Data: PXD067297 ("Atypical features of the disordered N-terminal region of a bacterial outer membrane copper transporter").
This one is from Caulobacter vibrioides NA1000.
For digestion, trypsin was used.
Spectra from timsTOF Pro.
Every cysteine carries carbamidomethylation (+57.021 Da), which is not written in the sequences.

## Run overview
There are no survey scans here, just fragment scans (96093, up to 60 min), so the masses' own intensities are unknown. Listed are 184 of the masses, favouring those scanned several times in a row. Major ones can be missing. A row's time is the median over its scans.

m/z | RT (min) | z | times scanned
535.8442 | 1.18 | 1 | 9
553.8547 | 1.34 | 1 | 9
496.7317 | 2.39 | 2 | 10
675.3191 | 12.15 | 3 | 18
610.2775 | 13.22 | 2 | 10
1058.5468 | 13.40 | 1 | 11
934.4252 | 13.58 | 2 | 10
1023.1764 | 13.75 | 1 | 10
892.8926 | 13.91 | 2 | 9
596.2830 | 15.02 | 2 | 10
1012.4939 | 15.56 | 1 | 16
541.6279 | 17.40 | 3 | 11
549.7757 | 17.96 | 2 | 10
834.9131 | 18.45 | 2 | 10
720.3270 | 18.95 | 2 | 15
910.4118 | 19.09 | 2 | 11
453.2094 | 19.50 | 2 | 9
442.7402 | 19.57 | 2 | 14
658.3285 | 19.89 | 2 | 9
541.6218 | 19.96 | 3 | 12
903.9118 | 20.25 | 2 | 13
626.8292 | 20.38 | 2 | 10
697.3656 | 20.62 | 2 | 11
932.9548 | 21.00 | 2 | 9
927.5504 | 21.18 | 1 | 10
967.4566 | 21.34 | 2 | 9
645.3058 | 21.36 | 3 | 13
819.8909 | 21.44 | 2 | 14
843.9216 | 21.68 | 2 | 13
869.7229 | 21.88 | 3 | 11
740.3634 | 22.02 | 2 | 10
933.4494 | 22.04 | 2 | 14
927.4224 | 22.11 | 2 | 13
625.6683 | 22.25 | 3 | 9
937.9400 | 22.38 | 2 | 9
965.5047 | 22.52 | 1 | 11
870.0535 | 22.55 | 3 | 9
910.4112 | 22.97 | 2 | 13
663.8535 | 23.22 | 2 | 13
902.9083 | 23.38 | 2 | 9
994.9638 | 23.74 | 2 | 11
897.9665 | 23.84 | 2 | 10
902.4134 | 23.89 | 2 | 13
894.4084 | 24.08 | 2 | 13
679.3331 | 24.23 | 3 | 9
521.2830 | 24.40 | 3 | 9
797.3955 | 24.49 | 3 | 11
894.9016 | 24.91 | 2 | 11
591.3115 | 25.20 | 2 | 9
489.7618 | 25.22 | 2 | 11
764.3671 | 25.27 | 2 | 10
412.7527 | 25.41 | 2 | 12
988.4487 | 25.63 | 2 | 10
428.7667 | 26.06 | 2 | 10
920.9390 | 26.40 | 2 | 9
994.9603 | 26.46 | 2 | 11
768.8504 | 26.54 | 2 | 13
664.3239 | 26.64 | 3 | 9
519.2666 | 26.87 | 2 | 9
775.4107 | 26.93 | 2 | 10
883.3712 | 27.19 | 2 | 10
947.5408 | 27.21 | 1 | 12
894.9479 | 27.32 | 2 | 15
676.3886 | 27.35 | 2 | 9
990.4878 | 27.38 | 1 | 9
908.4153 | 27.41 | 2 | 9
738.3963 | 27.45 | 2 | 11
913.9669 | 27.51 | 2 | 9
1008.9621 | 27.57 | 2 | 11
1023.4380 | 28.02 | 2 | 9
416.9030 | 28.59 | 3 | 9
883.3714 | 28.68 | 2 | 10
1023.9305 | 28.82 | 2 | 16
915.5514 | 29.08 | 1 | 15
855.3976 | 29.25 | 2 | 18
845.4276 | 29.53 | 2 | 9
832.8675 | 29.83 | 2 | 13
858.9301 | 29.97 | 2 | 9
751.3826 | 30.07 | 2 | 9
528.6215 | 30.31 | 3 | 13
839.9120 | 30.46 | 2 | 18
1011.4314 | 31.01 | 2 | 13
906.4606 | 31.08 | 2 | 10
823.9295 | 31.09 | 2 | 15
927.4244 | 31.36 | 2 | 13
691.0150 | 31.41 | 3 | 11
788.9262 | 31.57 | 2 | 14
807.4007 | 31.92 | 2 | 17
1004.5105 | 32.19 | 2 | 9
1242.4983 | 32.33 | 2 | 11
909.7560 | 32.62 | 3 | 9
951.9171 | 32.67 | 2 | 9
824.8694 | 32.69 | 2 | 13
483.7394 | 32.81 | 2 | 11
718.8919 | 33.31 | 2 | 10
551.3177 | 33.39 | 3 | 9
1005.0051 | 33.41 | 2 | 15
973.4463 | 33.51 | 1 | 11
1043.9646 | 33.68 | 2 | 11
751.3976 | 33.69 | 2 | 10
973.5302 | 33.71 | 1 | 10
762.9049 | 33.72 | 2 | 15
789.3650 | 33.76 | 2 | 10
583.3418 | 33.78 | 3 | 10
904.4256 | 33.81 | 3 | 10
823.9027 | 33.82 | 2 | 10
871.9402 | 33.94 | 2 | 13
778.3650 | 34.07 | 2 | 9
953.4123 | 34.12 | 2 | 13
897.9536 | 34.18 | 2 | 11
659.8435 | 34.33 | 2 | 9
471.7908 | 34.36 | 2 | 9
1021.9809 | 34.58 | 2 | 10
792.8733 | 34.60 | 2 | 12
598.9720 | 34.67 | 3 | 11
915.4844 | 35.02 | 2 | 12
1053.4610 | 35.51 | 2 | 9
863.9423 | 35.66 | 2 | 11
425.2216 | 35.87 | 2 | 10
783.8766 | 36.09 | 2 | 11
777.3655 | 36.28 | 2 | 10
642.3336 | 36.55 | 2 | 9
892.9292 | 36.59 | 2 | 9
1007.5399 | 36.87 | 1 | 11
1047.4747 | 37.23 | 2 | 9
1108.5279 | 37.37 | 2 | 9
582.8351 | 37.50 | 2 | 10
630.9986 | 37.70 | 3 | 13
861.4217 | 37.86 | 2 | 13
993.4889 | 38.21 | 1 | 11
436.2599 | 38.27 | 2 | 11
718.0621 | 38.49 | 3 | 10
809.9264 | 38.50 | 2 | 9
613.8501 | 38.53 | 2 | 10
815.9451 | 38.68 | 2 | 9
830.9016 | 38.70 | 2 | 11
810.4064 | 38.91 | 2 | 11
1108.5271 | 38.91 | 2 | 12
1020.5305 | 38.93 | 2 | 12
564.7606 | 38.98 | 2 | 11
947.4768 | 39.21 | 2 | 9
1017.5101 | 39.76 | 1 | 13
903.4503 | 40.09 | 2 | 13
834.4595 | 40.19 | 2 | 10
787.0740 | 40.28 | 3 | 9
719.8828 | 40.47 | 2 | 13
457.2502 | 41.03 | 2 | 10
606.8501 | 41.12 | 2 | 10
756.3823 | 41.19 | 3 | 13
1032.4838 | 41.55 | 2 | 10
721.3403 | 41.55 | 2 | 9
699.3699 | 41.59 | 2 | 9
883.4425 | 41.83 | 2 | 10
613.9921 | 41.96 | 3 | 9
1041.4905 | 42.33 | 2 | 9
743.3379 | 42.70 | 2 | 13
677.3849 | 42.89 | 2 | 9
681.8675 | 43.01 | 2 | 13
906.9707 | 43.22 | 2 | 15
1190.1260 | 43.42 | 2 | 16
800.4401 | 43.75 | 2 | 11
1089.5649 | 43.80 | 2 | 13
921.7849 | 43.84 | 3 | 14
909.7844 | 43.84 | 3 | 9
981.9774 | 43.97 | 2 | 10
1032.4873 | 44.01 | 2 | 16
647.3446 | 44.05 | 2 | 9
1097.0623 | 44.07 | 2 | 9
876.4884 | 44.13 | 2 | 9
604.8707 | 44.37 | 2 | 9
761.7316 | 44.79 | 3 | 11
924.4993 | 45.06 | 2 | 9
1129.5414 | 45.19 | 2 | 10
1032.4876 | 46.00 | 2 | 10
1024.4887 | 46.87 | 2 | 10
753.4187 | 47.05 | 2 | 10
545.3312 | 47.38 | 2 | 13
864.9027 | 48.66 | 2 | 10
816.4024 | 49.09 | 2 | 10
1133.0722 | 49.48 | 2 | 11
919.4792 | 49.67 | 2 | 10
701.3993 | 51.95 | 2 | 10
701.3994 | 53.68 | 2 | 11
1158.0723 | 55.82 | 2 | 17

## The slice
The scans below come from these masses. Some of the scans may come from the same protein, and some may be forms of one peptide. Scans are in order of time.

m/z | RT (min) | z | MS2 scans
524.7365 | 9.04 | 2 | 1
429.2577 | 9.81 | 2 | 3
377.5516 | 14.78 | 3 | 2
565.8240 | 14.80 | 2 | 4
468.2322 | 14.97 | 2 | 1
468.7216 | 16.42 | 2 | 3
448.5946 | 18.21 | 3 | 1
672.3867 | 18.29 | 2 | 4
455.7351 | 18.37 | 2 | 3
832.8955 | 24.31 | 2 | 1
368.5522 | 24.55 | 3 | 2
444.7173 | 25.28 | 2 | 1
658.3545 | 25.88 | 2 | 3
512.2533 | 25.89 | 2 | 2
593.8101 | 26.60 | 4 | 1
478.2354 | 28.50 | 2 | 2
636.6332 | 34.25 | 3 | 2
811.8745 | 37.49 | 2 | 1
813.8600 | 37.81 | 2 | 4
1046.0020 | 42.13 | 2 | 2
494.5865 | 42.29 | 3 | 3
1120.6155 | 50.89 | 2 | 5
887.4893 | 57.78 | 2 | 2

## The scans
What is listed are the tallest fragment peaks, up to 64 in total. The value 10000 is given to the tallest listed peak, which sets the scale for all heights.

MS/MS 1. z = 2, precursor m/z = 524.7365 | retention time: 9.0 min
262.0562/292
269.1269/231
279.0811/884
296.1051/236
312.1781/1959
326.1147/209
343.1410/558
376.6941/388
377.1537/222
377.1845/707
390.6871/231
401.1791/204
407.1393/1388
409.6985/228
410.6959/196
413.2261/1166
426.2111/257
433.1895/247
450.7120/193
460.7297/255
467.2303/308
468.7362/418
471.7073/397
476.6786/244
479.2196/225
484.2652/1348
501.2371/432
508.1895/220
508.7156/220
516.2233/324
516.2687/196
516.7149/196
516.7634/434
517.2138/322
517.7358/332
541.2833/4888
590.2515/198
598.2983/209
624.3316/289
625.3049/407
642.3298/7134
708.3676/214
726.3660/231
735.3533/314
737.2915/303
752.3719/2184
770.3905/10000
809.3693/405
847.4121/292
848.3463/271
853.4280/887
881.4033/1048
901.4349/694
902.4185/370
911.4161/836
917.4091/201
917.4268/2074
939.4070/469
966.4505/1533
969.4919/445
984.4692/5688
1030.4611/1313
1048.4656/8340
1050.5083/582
Sequence: MM[Oxidation]QTGATHR
Confidence: 60%
Close rivals: M[Oxidation]MQTGATHR - 35%
Positional isomers that this scan does not fully resolve.
Interpreted peaks under the best match:
- b2, 279.08
- y2, 312.18
- b3-CH4SO, 343.14
- y7-H2O 2+, 376.69
- y7-NH3 2+, 377.18
- b3, 407.14
- y3, 413.23
- y4, 484.27
- b4, 508.19
- p-NH3 2+, 516.22
- y5, 541.28
- y6-NH3, 625.30
- y6, 642.33
- b7, 737.29
- y7-H2O, 752.37
- y7, 770.39
- y8-CH4SO, 853.43
- y8, 917.43
- p, 1048.47

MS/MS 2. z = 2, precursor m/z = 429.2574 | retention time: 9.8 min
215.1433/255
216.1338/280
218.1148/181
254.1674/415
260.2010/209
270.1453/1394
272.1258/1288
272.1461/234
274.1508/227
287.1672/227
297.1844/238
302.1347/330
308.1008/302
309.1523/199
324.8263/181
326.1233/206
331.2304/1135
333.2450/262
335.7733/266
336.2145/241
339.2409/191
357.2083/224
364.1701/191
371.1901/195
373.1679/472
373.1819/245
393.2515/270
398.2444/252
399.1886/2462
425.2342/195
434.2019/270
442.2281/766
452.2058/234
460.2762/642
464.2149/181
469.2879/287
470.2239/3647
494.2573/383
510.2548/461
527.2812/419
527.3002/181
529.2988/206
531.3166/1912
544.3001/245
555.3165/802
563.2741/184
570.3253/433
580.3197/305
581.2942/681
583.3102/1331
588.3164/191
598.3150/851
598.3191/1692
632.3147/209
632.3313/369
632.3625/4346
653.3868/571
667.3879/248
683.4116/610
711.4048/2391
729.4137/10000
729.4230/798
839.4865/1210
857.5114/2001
Sequence: KPTAEALK
Confidence: 99%
Interpreted peaks:
- y2, 260.20
- internal PTA, 270.15
- internal AEA, 272.13
- internal TAE, 302.13
- y3, 331.23
- b4, 398.24
- internal PTAE, 399.19
- y4, 460.28
- internal PTAEA, 470.22
- b5-NH3, 510.25
- b5, 527.28
- y5, 531.32
- a6, 570.33
- b6-NH3, 581.29
- internal PTAEAL, 583.31
- b6, 598.32
- y6, 632.36
- a7, 683.41
- b7, 711.40
- y7, 729.41
- p, 857.51

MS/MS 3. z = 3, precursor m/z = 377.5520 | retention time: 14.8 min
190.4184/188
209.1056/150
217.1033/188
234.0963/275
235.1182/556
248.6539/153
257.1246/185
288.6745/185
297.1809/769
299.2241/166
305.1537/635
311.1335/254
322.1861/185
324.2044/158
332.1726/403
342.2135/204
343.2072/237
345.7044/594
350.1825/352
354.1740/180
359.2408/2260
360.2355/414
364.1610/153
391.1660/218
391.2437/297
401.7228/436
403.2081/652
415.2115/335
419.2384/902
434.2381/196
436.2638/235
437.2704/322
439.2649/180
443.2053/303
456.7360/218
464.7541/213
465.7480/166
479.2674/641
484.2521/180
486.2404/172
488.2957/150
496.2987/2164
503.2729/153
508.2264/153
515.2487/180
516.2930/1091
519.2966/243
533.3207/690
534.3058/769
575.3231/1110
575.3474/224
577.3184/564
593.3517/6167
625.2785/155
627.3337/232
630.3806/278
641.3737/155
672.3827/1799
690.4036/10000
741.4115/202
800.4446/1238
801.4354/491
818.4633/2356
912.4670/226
Sequence: IAQQPPHALR
Confidence: 99%
Interpreted peaks:
- internal PH, 235.12
- y4 2+, 248.65
- internal QQ, 257.12
- y5 2+, 297.18
- internal HAL, 322.19
- internal PPH, 332.17
- y3-NH3, 342.21
- y6 2+, 345.70
- y3, 359.24
- internal PPHA, 403.21
- internal PHAL, 419.24
- y4-NH3, 479.27
- y4, 496.30
- internal PPHAL, 516.29
- y5, 593.35
- y6, 690.40
- y7-NH3, 801.44
- y7, 818.46

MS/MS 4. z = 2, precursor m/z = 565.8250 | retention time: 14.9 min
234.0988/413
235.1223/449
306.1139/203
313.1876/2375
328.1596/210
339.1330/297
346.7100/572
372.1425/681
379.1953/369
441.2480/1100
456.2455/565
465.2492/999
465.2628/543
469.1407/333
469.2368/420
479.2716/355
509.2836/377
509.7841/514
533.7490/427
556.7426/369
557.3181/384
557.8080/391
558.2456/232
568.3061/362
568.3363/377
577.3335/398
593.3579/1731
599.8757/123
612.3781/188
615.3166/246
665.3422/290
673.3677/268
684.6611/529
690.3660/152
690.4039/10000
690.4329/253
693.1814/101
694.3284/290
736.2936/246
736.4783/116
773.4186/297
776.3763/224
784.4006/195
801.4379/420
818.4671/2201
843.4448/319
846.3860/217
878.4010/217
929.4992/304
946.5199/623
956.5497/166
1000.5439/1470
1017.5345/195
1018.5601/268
Same neutral mass as scan 3, in a different charge state and at about the same time. The peaks in common include that scan's y5, y6 and y7.
Sequence: IAQQPPHALR
Confidence: 99%
Interpreted peaks:
- b3, 313.19
- internal AQQ, 328.16
- b4, 441.25
- y8-NH3 2+, 465.25
- y4-NH3, 479.27
- y9 2+, 509.28
- p-NH3 2+, 557.32
- y5, 593.36
- y6-NH3, 673.37
- y6, 690.40
- y7-NH3, 801.44
- y7, 818.47
- b8, 843.44
- y8-NH3, 929.50
- y8, 946.52
- b9, 956.55
- y9-NH3, 1000.54

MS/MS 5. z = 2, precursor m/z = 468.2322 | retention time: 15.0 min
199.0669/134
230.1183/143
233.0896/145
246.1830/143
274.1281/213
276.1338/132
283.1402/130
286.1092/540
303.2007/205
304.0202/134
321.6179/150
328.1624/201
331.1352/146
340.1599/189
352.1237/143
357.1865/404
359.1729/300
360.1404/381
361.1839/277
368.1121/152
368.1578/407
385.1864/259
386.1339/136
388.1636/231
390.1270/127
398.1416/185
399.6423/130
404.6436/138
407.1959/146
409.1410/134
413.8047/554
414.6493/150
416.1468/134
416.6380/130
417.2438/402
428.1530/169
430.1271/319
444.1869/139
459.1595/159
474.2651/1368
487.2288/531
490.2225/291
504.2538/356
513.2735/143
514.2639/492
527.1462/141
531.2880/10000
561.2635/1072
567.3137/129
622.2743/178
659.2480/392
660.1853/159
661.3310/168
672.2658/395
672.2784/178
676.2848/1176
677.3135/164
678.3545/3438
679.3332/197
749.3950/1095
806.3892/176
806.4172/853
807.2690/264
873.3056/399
Sequence: EGAFGGNGVK
Confidence: 99%
Interpreted peaks:
- y2, 246.18
- internal GAF, 276.13
- y3, 303.20
- internal GNGV, 328.16
- y4, 417.24
- b5-H2O, 444.19
- y5, 474.27
- y6-NH3, 514.26
- y6, 531.29
- y7-NH3, 661.33
- b8-H2O, 672.28
- y7, 678.35
- y8, 749.40
- y9, 806.42
Further peaks fit a co-eluting peptide: GGFDAEDAR [z=2] - y3 361.18, y4 490.22, y5 561.26, y6 676.28

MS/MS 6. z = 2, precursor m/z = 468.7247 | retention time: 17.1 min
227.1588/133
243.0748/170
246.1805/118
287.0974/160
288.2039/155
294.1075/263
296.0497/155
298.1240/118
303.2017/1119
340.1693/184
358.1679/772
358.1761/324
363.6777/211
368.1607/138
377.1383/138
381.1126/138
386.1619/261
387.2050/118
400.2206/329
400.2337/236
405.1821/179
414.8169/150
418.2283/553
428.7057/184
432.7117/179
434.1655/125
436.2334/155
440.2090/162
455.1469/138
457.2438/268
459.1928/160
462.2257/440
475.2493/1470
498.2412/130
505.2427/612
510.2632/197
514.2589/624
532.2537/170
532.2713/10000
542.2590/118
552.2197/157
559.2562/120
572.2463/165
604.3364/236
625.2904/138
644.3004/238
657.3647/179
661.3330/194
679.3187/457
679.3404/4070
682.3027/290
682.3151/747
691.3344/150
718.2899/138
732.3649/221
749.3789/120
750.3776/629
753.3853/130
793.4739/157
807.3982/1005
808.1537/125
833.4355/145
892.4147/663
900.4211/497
Relative to scan 5, the neutral mass is about 0.99 Da heavier. Shared peaks include scan 5's y2 and y3. Moved by the same mass: that scan's y4 to 418.23, y5 to 475.25, y6 to 532.27, y7 to 679.34, y8 to 750.38.
Sequence: EGAFGGN[Deamidated]GVK
Confidence: 99%
Interpreted peaks:
- y2, 246.18
- internal GGN[Deamidated]G, 287.10
- y3, 303.20
- y7 2+, 340.17
- y4-H2O, 400.22
- y4, 418.23
- y5, 475.25
- y6, 532.27
- y7, 679.34
- y8, 750.38
- y9, 807.40

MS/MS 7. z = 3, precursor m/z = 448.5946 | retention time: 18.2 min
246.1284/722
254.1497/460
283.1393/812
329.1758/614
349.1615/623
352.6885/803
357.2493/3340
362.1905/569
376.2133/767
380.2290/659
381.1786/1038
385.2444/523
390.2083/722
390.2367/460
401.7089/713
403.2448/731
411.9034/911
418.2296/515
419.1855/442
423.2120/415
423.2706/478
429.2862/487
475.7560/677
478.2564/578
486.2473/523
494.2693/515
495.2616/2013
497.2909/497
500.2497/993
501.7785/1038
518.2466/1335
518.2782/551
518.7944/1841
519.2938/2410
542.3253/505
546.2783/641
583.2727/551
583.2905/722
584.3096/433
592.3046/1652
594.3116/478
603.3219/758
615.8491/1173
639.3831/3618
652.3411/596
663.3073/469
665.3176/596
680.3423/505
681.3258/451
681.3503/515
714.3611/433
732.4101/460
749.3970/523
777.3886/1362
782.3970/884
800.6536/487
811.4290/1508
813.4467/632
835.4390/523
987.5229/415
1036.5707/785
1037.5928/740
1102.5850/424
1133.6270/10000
Sequence: LPPPKGDPNAPLK
Confidence: 99%
Interpreted peaks:
- internal PNA, 283.14
- y3, 357.25
- internal PPKG, 380.23
- b10 2+, 494.27
- y10 2+, 518.79
- y5, 542.33
- internal PPPKGD, 592.30
- y12 2+, 615.85
- y6, 639.38
- y8, 811.43
- b10, 987.52
- y10, 1036.57
- y11, 1133.63

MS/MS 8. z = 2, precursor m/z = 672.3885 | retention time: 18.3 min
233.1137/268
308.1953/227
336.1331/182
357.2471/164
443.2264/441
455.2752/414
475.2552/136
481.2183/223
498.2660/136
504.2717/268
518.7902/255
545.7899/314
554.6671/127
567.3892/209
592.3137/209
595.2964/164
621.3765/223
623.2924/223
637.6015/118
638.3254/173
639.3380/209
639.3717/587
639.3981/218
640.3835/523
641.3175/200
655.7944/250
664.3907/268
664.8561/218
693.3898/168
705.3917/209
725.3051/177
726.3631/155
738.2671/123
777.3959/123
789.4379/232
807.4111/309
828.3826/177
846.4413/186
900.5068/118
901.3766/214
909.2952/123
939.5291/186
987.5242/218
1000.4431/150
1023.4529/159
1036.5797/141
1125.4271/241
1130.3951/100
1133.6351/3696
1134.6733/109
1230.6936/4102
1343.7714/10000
The same neutral mass as scan 7, in a different charge state and at about the same time. Shared peaks include scan 7's b10, y3, y6, y10, y10 2+ and y11.
Sequence: LPPPKGDPNAPLK
Confidence: 99%
Interpreted peaks:
- b3, 308.20
- y3, 357.25
- y10 2+, 518.79
- y6, 639.37
- b7, 705.39
- y9, 939.53
- b10, 987.52
- y10, 1036.58
- y11, 1133.64
- y12, 1230.69
- p, 1343.77

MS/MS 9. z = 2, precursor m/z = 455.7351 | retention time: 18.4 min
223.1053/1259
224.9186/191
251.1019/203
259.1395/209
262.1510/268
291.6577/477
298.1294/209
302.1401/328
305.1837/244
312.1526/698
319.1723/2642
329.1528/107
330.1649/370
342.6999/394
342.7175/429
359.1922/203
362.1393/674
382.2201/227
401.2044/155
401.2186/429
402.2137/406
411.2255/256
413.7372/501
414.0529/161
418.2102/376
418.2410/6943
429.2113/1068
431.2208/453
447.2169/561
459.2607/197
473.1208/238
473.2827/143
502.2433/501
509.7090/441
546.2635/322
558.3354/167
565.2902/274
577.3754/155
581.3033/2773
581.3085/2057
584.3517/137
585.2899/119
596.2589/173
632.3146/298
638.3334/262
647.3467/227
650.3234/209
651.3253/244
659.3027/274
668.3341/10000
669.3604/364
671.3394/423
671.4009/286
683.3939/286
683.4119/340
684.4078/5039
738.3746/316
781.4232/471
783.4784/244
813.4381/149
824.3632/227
Sequence: ELSYVGSR
Confidence: 99%
Interpreted peaks:
- internal SY-CO, 223.11
- internal SY, 251.10
- y2, 262.15
- b3-H2O, 312.15
- y3, 319.17
- b3, 330.16
- y4-NH3, 401.22
- y4, 418.24
- p-NH3 2+, 447.22
- y5, 581.30
- y6-H2O, 650.32
- y6, 668.33
- y7, 781.42

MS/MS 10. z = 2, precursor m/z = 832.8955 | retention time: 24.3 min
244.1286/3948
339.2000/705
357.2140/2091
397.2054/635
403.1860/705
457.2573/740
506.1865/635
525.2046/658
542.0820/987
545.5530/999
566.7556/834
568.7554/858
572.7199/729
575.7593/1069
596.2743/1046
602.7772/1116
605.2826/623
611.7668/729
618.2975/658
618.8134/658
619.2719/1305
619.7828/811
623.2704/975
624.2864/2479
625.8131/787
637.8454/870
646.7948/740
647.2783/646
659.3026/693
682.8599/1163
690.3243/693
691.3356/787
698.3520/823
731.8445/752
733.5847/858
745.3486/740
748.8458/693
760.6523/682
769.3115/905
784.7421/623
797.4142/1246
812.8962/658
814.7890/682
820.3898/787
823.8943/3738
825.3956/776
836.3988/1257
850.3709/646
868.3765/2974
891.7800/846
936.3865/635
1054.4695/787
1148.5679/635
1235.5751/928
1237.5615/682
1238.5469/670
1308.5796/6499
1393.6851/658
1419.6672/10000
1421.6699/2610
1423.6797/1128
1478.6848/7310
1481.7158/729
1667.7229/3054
Sequence: SSAPSDSHVPSNAALGPA
Confidence: 90%
Interpreted peaks:
- y3, 244.13
- y4-H2O, 339.20
- y4, 357.21
- y13 2+, 618.30
- b13 2+, 619.27
- b8, 769.31
- y9, 797.41
- p-H2O 2+, 823.89
- b9-H2O, 850.37
- b9, 868.38
- b13, 1237.56
- b14, 1308.58
- y15, 1419.67
- b15, 1421.67
- b16, 1478.68

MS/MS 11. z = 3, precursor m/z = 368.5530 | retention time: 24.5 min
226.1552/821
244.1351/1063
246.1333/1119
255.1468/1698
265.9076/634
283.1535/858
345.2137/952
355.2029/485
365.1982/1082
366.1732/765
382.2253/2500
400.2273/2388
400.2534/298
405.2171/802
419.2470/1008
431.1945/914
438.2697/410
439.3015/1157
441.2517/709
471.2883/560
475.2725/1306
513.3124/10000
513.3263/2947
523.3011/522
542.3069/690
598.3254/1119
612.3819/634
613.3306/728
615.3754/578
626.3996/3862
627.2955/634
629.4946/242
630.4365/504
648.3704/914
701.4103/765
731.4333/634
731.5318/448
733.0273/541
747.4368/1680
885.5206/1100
Sequence: IDKVGVFTPK
Confidence: 99%
Interpreted peaks:
- y2-H2O, 226.16
- y3, 345.21
- y8 2+, 438.27
- b5, 513.31
- b6, 612.38
- y6, 648.37
- y7, 747.44

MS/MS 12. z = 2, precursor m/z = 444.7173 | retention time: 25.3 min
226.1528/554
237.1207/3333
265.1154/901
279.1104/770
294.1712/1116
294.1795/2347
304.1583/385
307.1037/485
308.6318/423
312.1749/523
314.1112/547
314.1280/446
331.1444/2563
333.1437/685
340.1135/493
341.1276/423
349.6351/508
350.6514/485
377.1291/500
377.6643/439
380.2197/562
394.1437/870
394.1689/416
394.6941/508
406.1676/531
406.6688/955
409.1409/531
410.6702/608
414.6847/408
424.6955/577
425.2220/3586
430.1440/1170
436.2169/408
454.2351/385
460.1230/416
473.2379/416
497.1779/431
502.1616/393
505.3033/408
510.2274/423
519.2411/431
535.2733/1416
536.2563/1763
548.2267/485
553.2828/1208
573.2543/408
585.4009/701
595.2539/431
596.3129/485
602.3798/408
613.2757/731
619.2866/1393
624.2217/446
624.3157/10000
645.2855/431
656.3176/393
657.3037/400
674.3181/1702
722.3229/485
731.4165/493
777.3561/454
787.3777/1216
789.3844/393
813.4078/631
Sequence: TYAQMFK
Confidence: 99%
Interpreted peaks:
- a2, 237.12
- b2, 265.12
- y2, 294.18
- internal AQM, 331.14
- y3, 425.22
- y4-NH3, 536.26
- y4, 553.28
- b5, 595.25
- y5, 624.32
- y6, 787.38

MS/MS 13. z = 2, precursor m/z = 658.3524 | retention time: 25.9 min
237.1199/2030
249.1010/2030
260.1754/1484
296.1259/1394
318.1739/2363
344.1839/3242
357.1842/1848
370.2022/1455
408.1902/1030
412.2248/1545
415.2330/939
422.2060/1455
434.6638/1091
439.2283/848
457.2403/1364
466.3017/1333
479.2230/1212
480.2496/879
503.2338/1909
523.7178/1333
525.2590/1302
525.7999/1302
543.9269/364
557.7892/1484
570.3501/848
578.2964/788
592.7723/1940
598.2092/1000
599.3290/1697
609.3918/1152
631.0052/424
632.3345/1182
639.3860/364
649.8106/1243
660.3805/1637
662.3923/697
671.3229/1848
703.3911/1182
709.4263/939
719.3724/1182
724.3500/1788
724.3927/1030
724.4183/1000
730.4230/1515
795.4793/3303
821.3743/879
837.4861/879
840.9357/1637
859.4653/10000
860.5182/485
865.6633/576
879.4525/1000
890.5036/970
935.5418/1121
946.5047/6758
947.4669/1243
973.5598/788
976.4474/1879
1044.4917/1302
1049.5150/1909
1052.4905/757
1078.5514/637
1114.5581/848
Sequence: IAGQSPLAVAM[Oxidation]NK
Confidence: 90%
Interpreted peaks:
- b4, 370.20
- y3, 408.19
- b5-H2O, 439.23
- b5, 457.24
- y4, 479.22
- y11-NH3 2+, 557.79
- y5, 578.30
- b9, 837.49
- y8, 859.47
- b10-H2O, 890.50
- y9, 946.50
- y11-NH3, 1114.56

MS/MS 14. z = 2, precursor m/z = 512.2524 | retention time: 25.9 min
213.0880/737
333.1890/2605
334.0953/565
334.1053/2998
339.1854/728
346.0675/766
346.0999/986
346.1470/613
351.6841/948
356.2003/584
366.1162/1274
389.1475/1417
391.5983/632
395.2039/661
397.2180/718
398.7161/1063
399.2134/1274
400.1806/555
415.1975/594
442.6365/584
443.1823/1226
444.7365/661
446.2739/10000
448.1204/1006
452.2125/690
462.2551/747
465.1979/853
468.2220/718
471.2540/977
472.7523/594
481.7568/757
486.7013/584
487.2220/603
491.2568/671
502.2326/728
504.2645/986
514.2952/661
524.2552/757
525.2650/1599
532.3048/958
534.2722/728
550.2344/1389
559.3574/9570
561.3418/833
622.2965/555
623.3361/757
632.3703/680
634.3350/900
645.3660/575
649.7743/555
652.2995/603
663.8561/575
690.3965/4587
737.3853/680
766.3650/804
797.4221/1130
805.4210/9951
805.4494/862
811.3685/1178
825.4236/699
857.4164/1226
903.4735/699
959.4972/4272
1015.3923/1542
Sequence: AM[Oxidation]DMILTGR
Confidence: 99%
Interpreted peaks:
- y3, 333.19
- b3, 334.11
- y4, 446.27
- y8-NH3 2+, 468.22
- y5, 559.36
- y6, 690.40
- y7, 805.42

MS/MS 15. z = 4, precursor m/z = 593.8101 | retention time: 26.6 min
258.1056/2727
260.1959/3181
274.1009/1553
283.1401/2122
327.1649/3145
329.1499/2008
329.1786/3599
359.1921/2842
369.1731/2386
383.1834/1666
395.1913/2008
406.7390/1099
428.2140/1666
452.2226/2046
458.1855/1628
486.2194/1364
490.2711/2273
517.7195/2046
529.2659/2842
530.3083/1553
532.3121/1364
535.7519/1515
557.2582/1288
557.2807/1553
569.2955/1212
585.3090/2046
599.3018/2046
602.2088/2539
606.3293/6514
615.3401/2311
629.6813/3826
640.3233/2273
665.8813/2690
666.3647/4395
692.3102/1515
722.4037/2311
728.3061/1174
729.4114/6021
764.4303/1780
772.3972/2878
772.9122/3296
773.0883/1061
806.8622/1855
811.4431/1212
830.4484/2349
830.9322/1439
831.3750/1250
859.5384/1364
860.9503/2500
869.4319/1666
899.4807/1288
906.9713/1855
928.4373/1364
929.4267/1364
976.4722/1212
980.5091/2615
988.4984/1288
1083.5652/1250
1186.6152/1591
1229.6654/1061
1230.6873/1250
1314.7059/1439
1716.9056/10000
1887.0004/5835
Sequence: EVADAAVGDTITDEKKPTAEALK
Confidence: 90%
Interpreted peaks:
- y2, 260.20
- internal GDT, 274.10
- b5, 486.22
- b6, 557.26
- y11-H2O 2+, 606.33
- y11 2+, 615.34
- y18 3+, 629.68
- y13 2+, 722.40
- y7, 729.41
- y14-NH3 2+, 764.43
- y15 2+, 830.45
- y17-H2O 2+, 899.48
- b10, 929.43
- p 2+, 1186.62
- y11, 1229.67
- y16, 1716.91
- y18, 1887.00

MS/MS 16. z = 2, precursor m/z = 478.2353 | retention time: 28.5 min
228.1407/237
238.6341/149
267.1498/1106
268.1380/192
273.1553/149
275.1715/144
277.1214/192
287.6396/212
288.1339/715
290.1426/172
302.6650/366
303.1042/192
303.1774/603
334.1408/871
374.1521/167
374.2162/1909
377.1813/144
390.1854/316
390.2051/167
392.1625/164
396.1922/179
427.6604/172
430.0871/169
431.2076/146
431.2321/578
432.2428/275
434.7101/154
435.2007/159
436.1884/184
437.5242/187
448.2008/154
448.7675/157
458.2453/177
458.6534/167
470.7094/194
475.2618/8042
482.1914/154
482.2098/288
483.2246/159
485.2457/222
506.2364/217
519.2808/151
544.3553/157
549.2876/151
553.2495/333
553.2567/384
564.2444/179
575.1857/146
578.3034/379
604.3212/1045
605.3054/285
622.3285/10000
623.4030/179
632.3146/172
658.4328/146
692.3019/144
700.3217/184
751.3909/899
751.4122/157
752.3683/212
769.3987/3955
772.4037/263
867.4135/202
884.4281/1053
Sequence: ADFFTAGAR
Confidence: 99%
Interpreted peaks:
- y6-H2O 2+, 302.67
- y3, 303.18
- b3, 334.14
- y4, 374.22
- internal FTAG, 377.18
- internal FFT, 396.19
- y5, 475.26
- b5-H2O, 564.24
- y6-H2O, 604.32
- y6-NH3, 605.31
- y6, 622.33
- b7-H2O, 692.30
- y7-H2O, 751.39
- y7-NH3, 752.37
- y7, 769.40
- y8-NH3, 867.41
- y8, 884.43

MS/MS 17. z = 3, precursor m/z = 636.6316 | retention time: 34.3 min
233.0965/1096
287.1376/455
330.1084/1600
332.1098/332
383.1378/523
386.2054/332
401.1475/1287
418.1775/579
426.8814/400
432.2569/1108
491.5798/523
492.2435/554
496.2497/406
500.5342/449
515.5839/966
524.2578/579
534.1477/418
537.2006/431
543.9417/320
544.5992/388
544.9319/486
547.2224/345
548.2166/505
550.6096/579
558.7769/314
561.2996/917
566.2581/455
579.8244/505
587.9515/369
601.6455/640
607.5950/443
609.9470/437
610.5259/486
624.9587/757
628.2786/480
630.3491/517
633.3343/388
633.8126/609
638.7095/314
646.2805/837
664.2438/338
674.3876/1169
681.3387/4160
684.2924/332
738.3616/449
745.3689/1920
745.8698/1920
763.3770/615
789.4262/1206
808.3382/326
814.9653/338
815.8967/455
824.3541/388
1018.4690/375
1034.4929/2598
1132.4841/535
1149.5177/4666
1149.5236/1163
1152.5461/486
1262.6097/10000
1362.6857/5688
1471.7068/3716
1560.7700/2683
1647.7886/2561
Sequence: EMSAQVLDNMDIEKER
Confidence: 99%
Interpreted peaks:
- a2, 233.10
- y2-NH3, 287.14
- b3-H2O, 330.11
- y6-H2O 2+, 386.21
- b4-H2O, 401.15
- internal MSAQ, 418.18
- y3, 432.26
- b5, 547.22
- y4, 561.30
- y9-H2O 2+, 566.26
- b6-H2O, 628.28
- b6, 646.28
- y5, 674.39
- y11 2+, 681.34
- y12 2+, 745.37
- y12 2+ isotope, 745.87
- y14-NH3 2+, 815.90
- y8, 1034.49
- y9-NH3, 1132.48
- y9, 1149.52
- y10, 1262.61
- y12-H2O, 1471.71
- y13, 1560.77
- y14, 1647.79

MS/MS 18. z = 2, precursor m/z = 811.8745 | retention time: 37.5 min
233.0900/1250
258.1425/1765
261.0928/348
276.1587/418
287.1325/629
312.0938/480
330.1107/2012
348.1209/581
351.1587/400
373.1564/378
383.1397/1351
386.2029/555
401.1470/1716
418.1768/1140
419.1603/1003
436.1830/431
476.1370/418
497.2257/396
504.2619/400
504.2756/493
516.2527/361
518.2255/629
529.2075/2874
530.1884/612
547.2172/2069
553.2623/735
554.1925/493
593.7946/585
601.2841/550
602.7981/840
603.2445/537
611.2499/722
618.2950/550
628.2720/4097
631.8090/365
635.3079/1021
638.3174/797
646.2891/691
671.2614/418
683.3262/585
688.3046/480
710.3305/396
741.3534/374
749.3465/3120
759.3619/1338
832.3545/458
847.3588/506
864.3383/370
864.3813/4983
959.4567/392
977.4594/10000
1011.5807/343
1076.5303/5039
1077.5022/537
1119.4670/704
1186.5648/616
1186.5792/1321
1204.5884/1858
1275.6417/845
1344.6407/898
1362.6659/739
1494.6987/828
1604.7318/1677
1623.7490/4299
Relative to scan 17, this peptide measures about 285.14 Da lighter. The peaks in common include scan 17's b5 and b6. Shifted by that mass, divided by the ion's charge: scan 17's y4 to 276.16 (y2 here), y8 to 749.35 (y6 here), y9 to 864.38 (y7 here), y10 to 977.46 (y8 here), y12 2+ to 602.80 (y10 2+ here).
Sequence: EMSAQVLDNMDIEK
Confidence: 99%
Interpreted peaks:
- y2-H2O, 258.14
- b2, 261.09
- y2, 276.16
- b3-H2O, 330.11
- b3, 348.12
- internal SAQV, 386.20
- b4-H2O, 401.15
- internal MSAQ, 418.18
- b4, 419.16
- y4, 504.26
- b5-H2O, 529.21
- b5-NH3, 530.19
- b5, 547.22
- y10-H2O 2+, 593.79
- y10 2+, 602.80
- a6, 618.30
- b6-H2O, 628.27
- y5, 635.31
- y11 2+, 638.32
- b6, 646.29
- b7-H2O, 741.35
- y6, 749.35
- b7, 759.36
- y7-NH3, 847.36
- y7, 864.38
- y8-H2O, 959.46
- y8, 977.46
- y9, 1076.53
- b10, 1119.47
- y10-H2O, 1186.58
- y10, 1204.59
- y11, 1275.64
- y12-H2O, 1344.64
- y12, 1362.67

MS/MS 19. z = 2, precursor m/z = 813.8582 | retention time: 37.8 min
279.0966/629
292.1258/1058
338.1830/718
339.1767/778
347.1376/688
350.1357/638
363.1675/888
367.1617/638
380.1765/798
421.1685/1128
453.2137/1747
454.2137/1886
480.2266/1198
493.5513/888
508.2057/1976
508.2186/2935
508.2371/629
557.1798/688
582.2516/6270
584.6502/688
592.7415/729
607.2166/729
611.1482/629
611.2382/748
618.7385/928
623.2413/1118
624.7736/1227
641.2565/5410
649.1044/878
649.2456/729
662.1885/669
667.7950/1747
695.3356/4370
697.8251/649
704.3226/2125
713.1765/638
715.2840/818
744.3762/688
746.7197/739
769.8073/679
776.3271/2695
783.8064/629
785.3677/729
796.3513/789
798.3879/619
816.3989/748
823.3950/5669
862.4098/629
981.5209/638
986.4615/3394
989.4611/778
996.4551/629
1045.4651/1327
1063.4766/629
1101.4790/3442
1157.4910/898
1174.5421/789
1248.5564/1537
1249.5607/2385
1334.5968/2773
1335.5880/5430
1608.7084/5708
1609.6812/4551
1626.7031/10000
Sequence: GYASFDYQLEDYR
Confidence: 99%
Interpreted peaks:
- internal DY, 279.10
- b3, 292.13
- y2, 338.18
- internal SFD, 350.14
- internal ASFD, 421.17
- y3, 453.21
- b5-H2O, 508.22
- y4, 582.25
- b6-H2O, 623.24
- y9 2+, 624.77
- b6, 641.26
- y5, 695.34
- y6, 823.40
- y7, 986.46
- b9, 1045.47
- y8, 1101.48
- b10-NH3, 1157.49
- y9, 1248.56
- y10, 1335.59
- p, 1626.70

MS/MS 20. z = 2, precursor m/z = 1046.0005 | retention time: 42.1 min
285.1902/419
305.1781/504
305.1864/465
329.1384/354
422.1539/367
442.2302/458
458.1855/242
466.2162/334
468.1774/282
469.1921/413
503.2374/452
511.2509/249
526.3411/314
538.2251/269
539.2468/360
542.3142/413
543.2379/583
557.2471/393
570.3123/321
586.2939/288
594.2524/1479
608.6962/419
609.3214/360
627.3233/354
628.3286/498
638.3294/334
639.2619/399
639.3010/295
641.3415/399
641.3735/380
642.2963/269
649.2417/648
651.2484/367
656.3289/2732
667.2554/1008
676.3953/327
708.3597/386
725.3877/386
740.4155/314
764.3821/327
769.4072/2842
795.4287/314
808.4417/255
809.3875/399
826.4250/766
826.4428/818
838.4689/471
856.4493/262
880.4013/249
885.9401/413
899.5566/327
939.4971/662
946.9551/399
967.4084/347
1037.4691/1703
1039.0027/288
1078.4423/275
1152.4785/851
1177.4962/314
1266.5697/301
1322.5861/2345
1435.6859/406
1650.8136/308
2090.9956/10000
Sequence: AQIEDVIGLDASDAVECSAK
Confidence: 90%
Interpreted peaks:
- a3, 285.19
- y3, 305.18
- b4, 442.23
- b5-H2O, 539.25
- b5, 557.25
- y5, 594.25
- a6, 628.33
- b6-NH3, 639.30
- b6, 656.33
- b7, 769.41
- b8, 826.43
- b9, 939.50
- y10, 1037.47
- y11, 1152.48
- y13, 1322.59
- y14, 1435.69
- p, 2091.00

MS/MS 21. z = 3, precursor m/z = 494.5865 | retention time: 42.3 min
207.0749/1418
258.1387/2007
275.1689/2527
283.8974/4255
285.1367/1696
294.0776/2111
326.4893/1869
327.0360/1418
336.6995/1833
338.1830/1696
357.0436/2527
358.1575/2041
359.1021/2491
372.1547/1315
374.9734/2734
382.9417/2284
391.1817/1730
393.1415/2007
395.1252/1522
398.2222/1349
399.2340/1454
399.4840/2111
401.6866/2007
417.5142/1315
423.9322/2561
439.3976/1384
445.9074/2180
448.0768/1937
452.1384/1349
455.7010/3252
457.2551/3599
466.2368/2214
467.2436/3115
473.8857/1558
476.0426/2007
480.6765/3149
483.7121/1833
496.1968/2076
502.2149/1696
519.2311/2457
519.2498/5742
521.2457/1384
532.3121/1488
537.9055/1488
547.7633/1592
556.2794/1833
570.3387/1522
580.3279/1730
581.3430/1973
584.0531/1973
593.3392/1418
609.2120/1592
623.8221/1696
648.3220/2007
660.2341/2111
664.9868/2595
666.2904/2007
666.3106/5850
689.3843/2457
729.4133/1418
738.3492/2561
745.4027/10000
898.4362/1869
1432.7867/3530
Sequence: LFHSLFAFEDQK
Confidence: 90%
Interpreted peaks:
- y2, 275.17
- internal HSL, 338.18
- b3, 398.22
- b4-H2O, 467.24
- y4-NH3, 502.21
- y4, 519.25
- b5-H2O, 580.33
- y5, 666.31
- b6, 745.40

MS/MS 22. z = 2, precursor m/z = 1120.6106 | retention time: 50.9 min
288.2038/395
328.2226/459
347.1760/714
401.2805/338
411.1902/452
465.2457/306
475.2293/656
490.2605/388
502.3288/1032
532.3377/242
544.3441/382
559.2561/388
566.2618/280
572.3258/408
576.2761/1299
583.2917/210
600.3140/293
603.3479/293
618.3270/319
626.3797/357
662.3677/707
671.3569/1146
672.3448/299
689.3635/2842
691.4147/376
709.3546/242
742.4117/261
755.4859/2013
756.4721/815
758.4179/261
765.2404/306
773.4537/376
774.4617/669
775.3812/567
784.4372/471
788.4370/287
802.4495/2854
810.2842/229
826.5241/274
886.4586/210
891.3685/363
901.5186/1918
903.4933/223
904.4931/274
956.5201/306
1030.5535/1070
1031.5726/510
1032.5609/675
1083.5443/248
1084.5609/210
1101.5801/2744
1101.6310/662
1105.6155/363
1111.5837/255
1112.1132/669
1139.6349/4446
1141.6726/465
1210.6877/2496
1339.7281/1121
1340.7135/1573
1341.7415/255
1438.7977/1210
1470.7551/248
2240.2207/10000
Sequence: AQFQTLIVEAPESAPGVTLIR
Confidence: 90%
Interpreted peaks:
- y2, 288.20
- internal TLI, 328.22
- b3, 347.18
- y3, 401.28
- b4, 475.23
- y4, 502.33
- b5-NH3, 559.26
- b5, 576.28
- b6-H2O, 671.36
- b6-NH3, 672.34
- b6, 689.36
- y7, 755.49
- b7-H2O, 784.44
- b7, 802.45
- y8, 826.52
- b8, 901.52
- b9, 1030.55
- b10-NH3, 1084.56
- b10, 1101.58
- p-NH3 2+, 1112.11
- y11, 1139.63
- y12, 1210.69
- y13, 1339.73
- y14, 1438.80
- p, 2240.22

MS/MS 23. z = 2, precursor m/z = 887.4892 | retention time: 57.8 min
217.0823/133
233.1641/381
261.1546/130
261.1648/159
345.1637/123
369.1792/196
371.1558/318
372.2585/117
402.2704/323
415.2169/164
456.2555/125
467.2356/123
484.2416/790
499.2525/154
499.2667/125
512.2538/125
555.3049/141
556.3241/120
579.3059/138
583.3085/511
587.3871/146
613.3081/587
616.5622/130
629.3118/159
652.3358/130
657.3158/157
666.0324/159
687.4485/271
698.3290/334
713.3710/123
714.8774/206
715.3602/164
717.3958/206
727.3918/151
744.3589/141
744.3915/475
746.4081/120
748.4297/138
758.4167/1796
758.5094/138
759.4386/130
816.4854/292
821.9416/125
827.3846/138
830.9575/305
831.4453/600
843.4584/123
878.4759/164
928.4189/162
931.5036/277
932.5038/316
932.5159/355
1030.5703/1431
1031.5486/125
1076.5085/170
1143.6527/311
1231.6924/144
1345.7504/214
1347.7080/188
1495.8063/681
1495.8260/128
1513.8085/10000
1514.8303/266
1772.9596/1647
Sequence: IFPADSLVDETLAIAAK
Confidence: 99%
Interpreted peaks:
- a2, 233.16
- b2, 261.16
- internal PADS, 371.16
- y4, 402.27
- internal DSLV, 415.22
- internal PADSL, 484.24
- internal PADSLV, 583.31
- b6-H2O, 613.31
- y7, 687.45
- b7, 744.39
- y8, 816.49
- y16-H2O 2+, 821.94
- y16 2+, 830.96
- b8, 843.46
- p-H2O 2+, 878.48
- y9, 931.50
- y9 isotope, 932.50
- y10, 1030.57
- y11, 1143.65
- y15-H2O, 1495.81
- y15, 1513.81

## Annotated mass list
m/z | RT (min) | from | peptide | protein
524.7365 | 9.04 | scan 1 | MM[Oxidation]QTGATHR (site uncertain) | lepA
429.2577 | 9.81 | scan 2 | KPTAEALK | lepA
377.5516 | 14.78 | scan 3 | IAQQPPHALR | 3-hydroxybutyryl-CoA dehydratase (A0A0H3CCN9)
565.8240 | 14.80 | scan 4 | IAQQPPHALR | 3-hydroxybutyryl-CoA dehydratase (A0A0H3CCN9)
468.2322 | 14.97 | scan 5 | EGAFGGNGVK | 3-hydroxybutyryl-CoA dehydratase (A0A0H3CCN9)
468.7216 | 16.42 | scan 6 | EGAFGGN[Deamidated]GVK | 3-hydroxybutyryl-CoA dehydratase (A0A0H3CCN9)
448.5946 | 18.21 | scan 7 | LPPPKGDPNAPLK | lepA
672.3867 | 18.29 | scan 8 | LPPPKGDPNAPLK | lepA
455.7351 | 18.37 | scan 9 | ELSYVGSR | lepA
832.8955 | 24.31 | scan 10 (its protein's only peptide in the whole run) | SSAPSDSHVPSNAALGPA | Melibiose carrier protein (A0A0H3C8W4) (rests on one peptide)
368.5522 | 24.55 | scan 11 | IDKVGVFTPK | lepA
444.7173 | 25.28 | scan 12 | TYAQMFK | enoyl-CoA hydratase (A0A0H3C490)
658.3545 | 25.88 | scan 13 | IAGQSPLAVAM[Oxidation]NK | enoyl-CoA hydratase (A0A0H3C490)
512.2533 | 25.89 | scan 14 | AM[Oxidation]DMILTGR | enoyl-CoA hydratase (A0A0H3C490)
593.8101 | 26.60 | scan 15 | EVADAAVGDTITDEKKPTAEALK | lepA
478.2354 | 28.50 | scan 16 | ADFFTAGAR | enoyl-CoA hydratase (A0A0H3C490)
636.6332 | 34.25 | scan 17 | EMSAQVLDNMDIEKER | lepA
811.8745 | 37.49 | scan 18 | EMSAQVLDNMDIEK | lepA
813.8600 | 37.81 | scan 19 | GYASFDYQLEDYR | lepA
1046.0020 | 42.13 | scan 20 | AQIEDVIGLDASDAVECSAK | lepA
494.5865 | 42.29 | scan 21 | LFHSLFAFEDQK | enoyl-CoA hydratase (A0A0H3C490)
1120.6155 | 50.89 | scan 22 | AQFQTLIVEAPESAPGVTLIR | enoyl-CoA hydratase (A0A0H3C490)
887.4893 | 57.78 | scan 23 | IFPADSLVDETLAIAAK | enoyl-CoA hydratase (A0A0H3C490)

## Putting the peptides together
- Scans 1, 2, 7, 8, 9, 11, 15, 17, 18, 19 and 20: 10 peptides of Elongation factor 4 (lepA, B8H2Z7). These scans cover residues 40-55, 150-169, 185-197, 230-248, 269-291, 436-443 and 469-481 of its 602 residues.
- Scans 3, 4, 5 and 6: 2 peptides of 3-hydroxybutyryl-CoA dehydratase (CCNA_02658, A0A0H3CCN9). These scans cover residues 73-82 and 204-213 of its 265 residues.
- Scans 12, 13, 14, 16, 21, 22 and 23: 7 peptides of enoyl-CoA hydratase (CCNA_00006, A0A0H3C490). These scans cover residues 2-22, 78-93, 160-168, 184-213 and 234-245 of its 262 residues.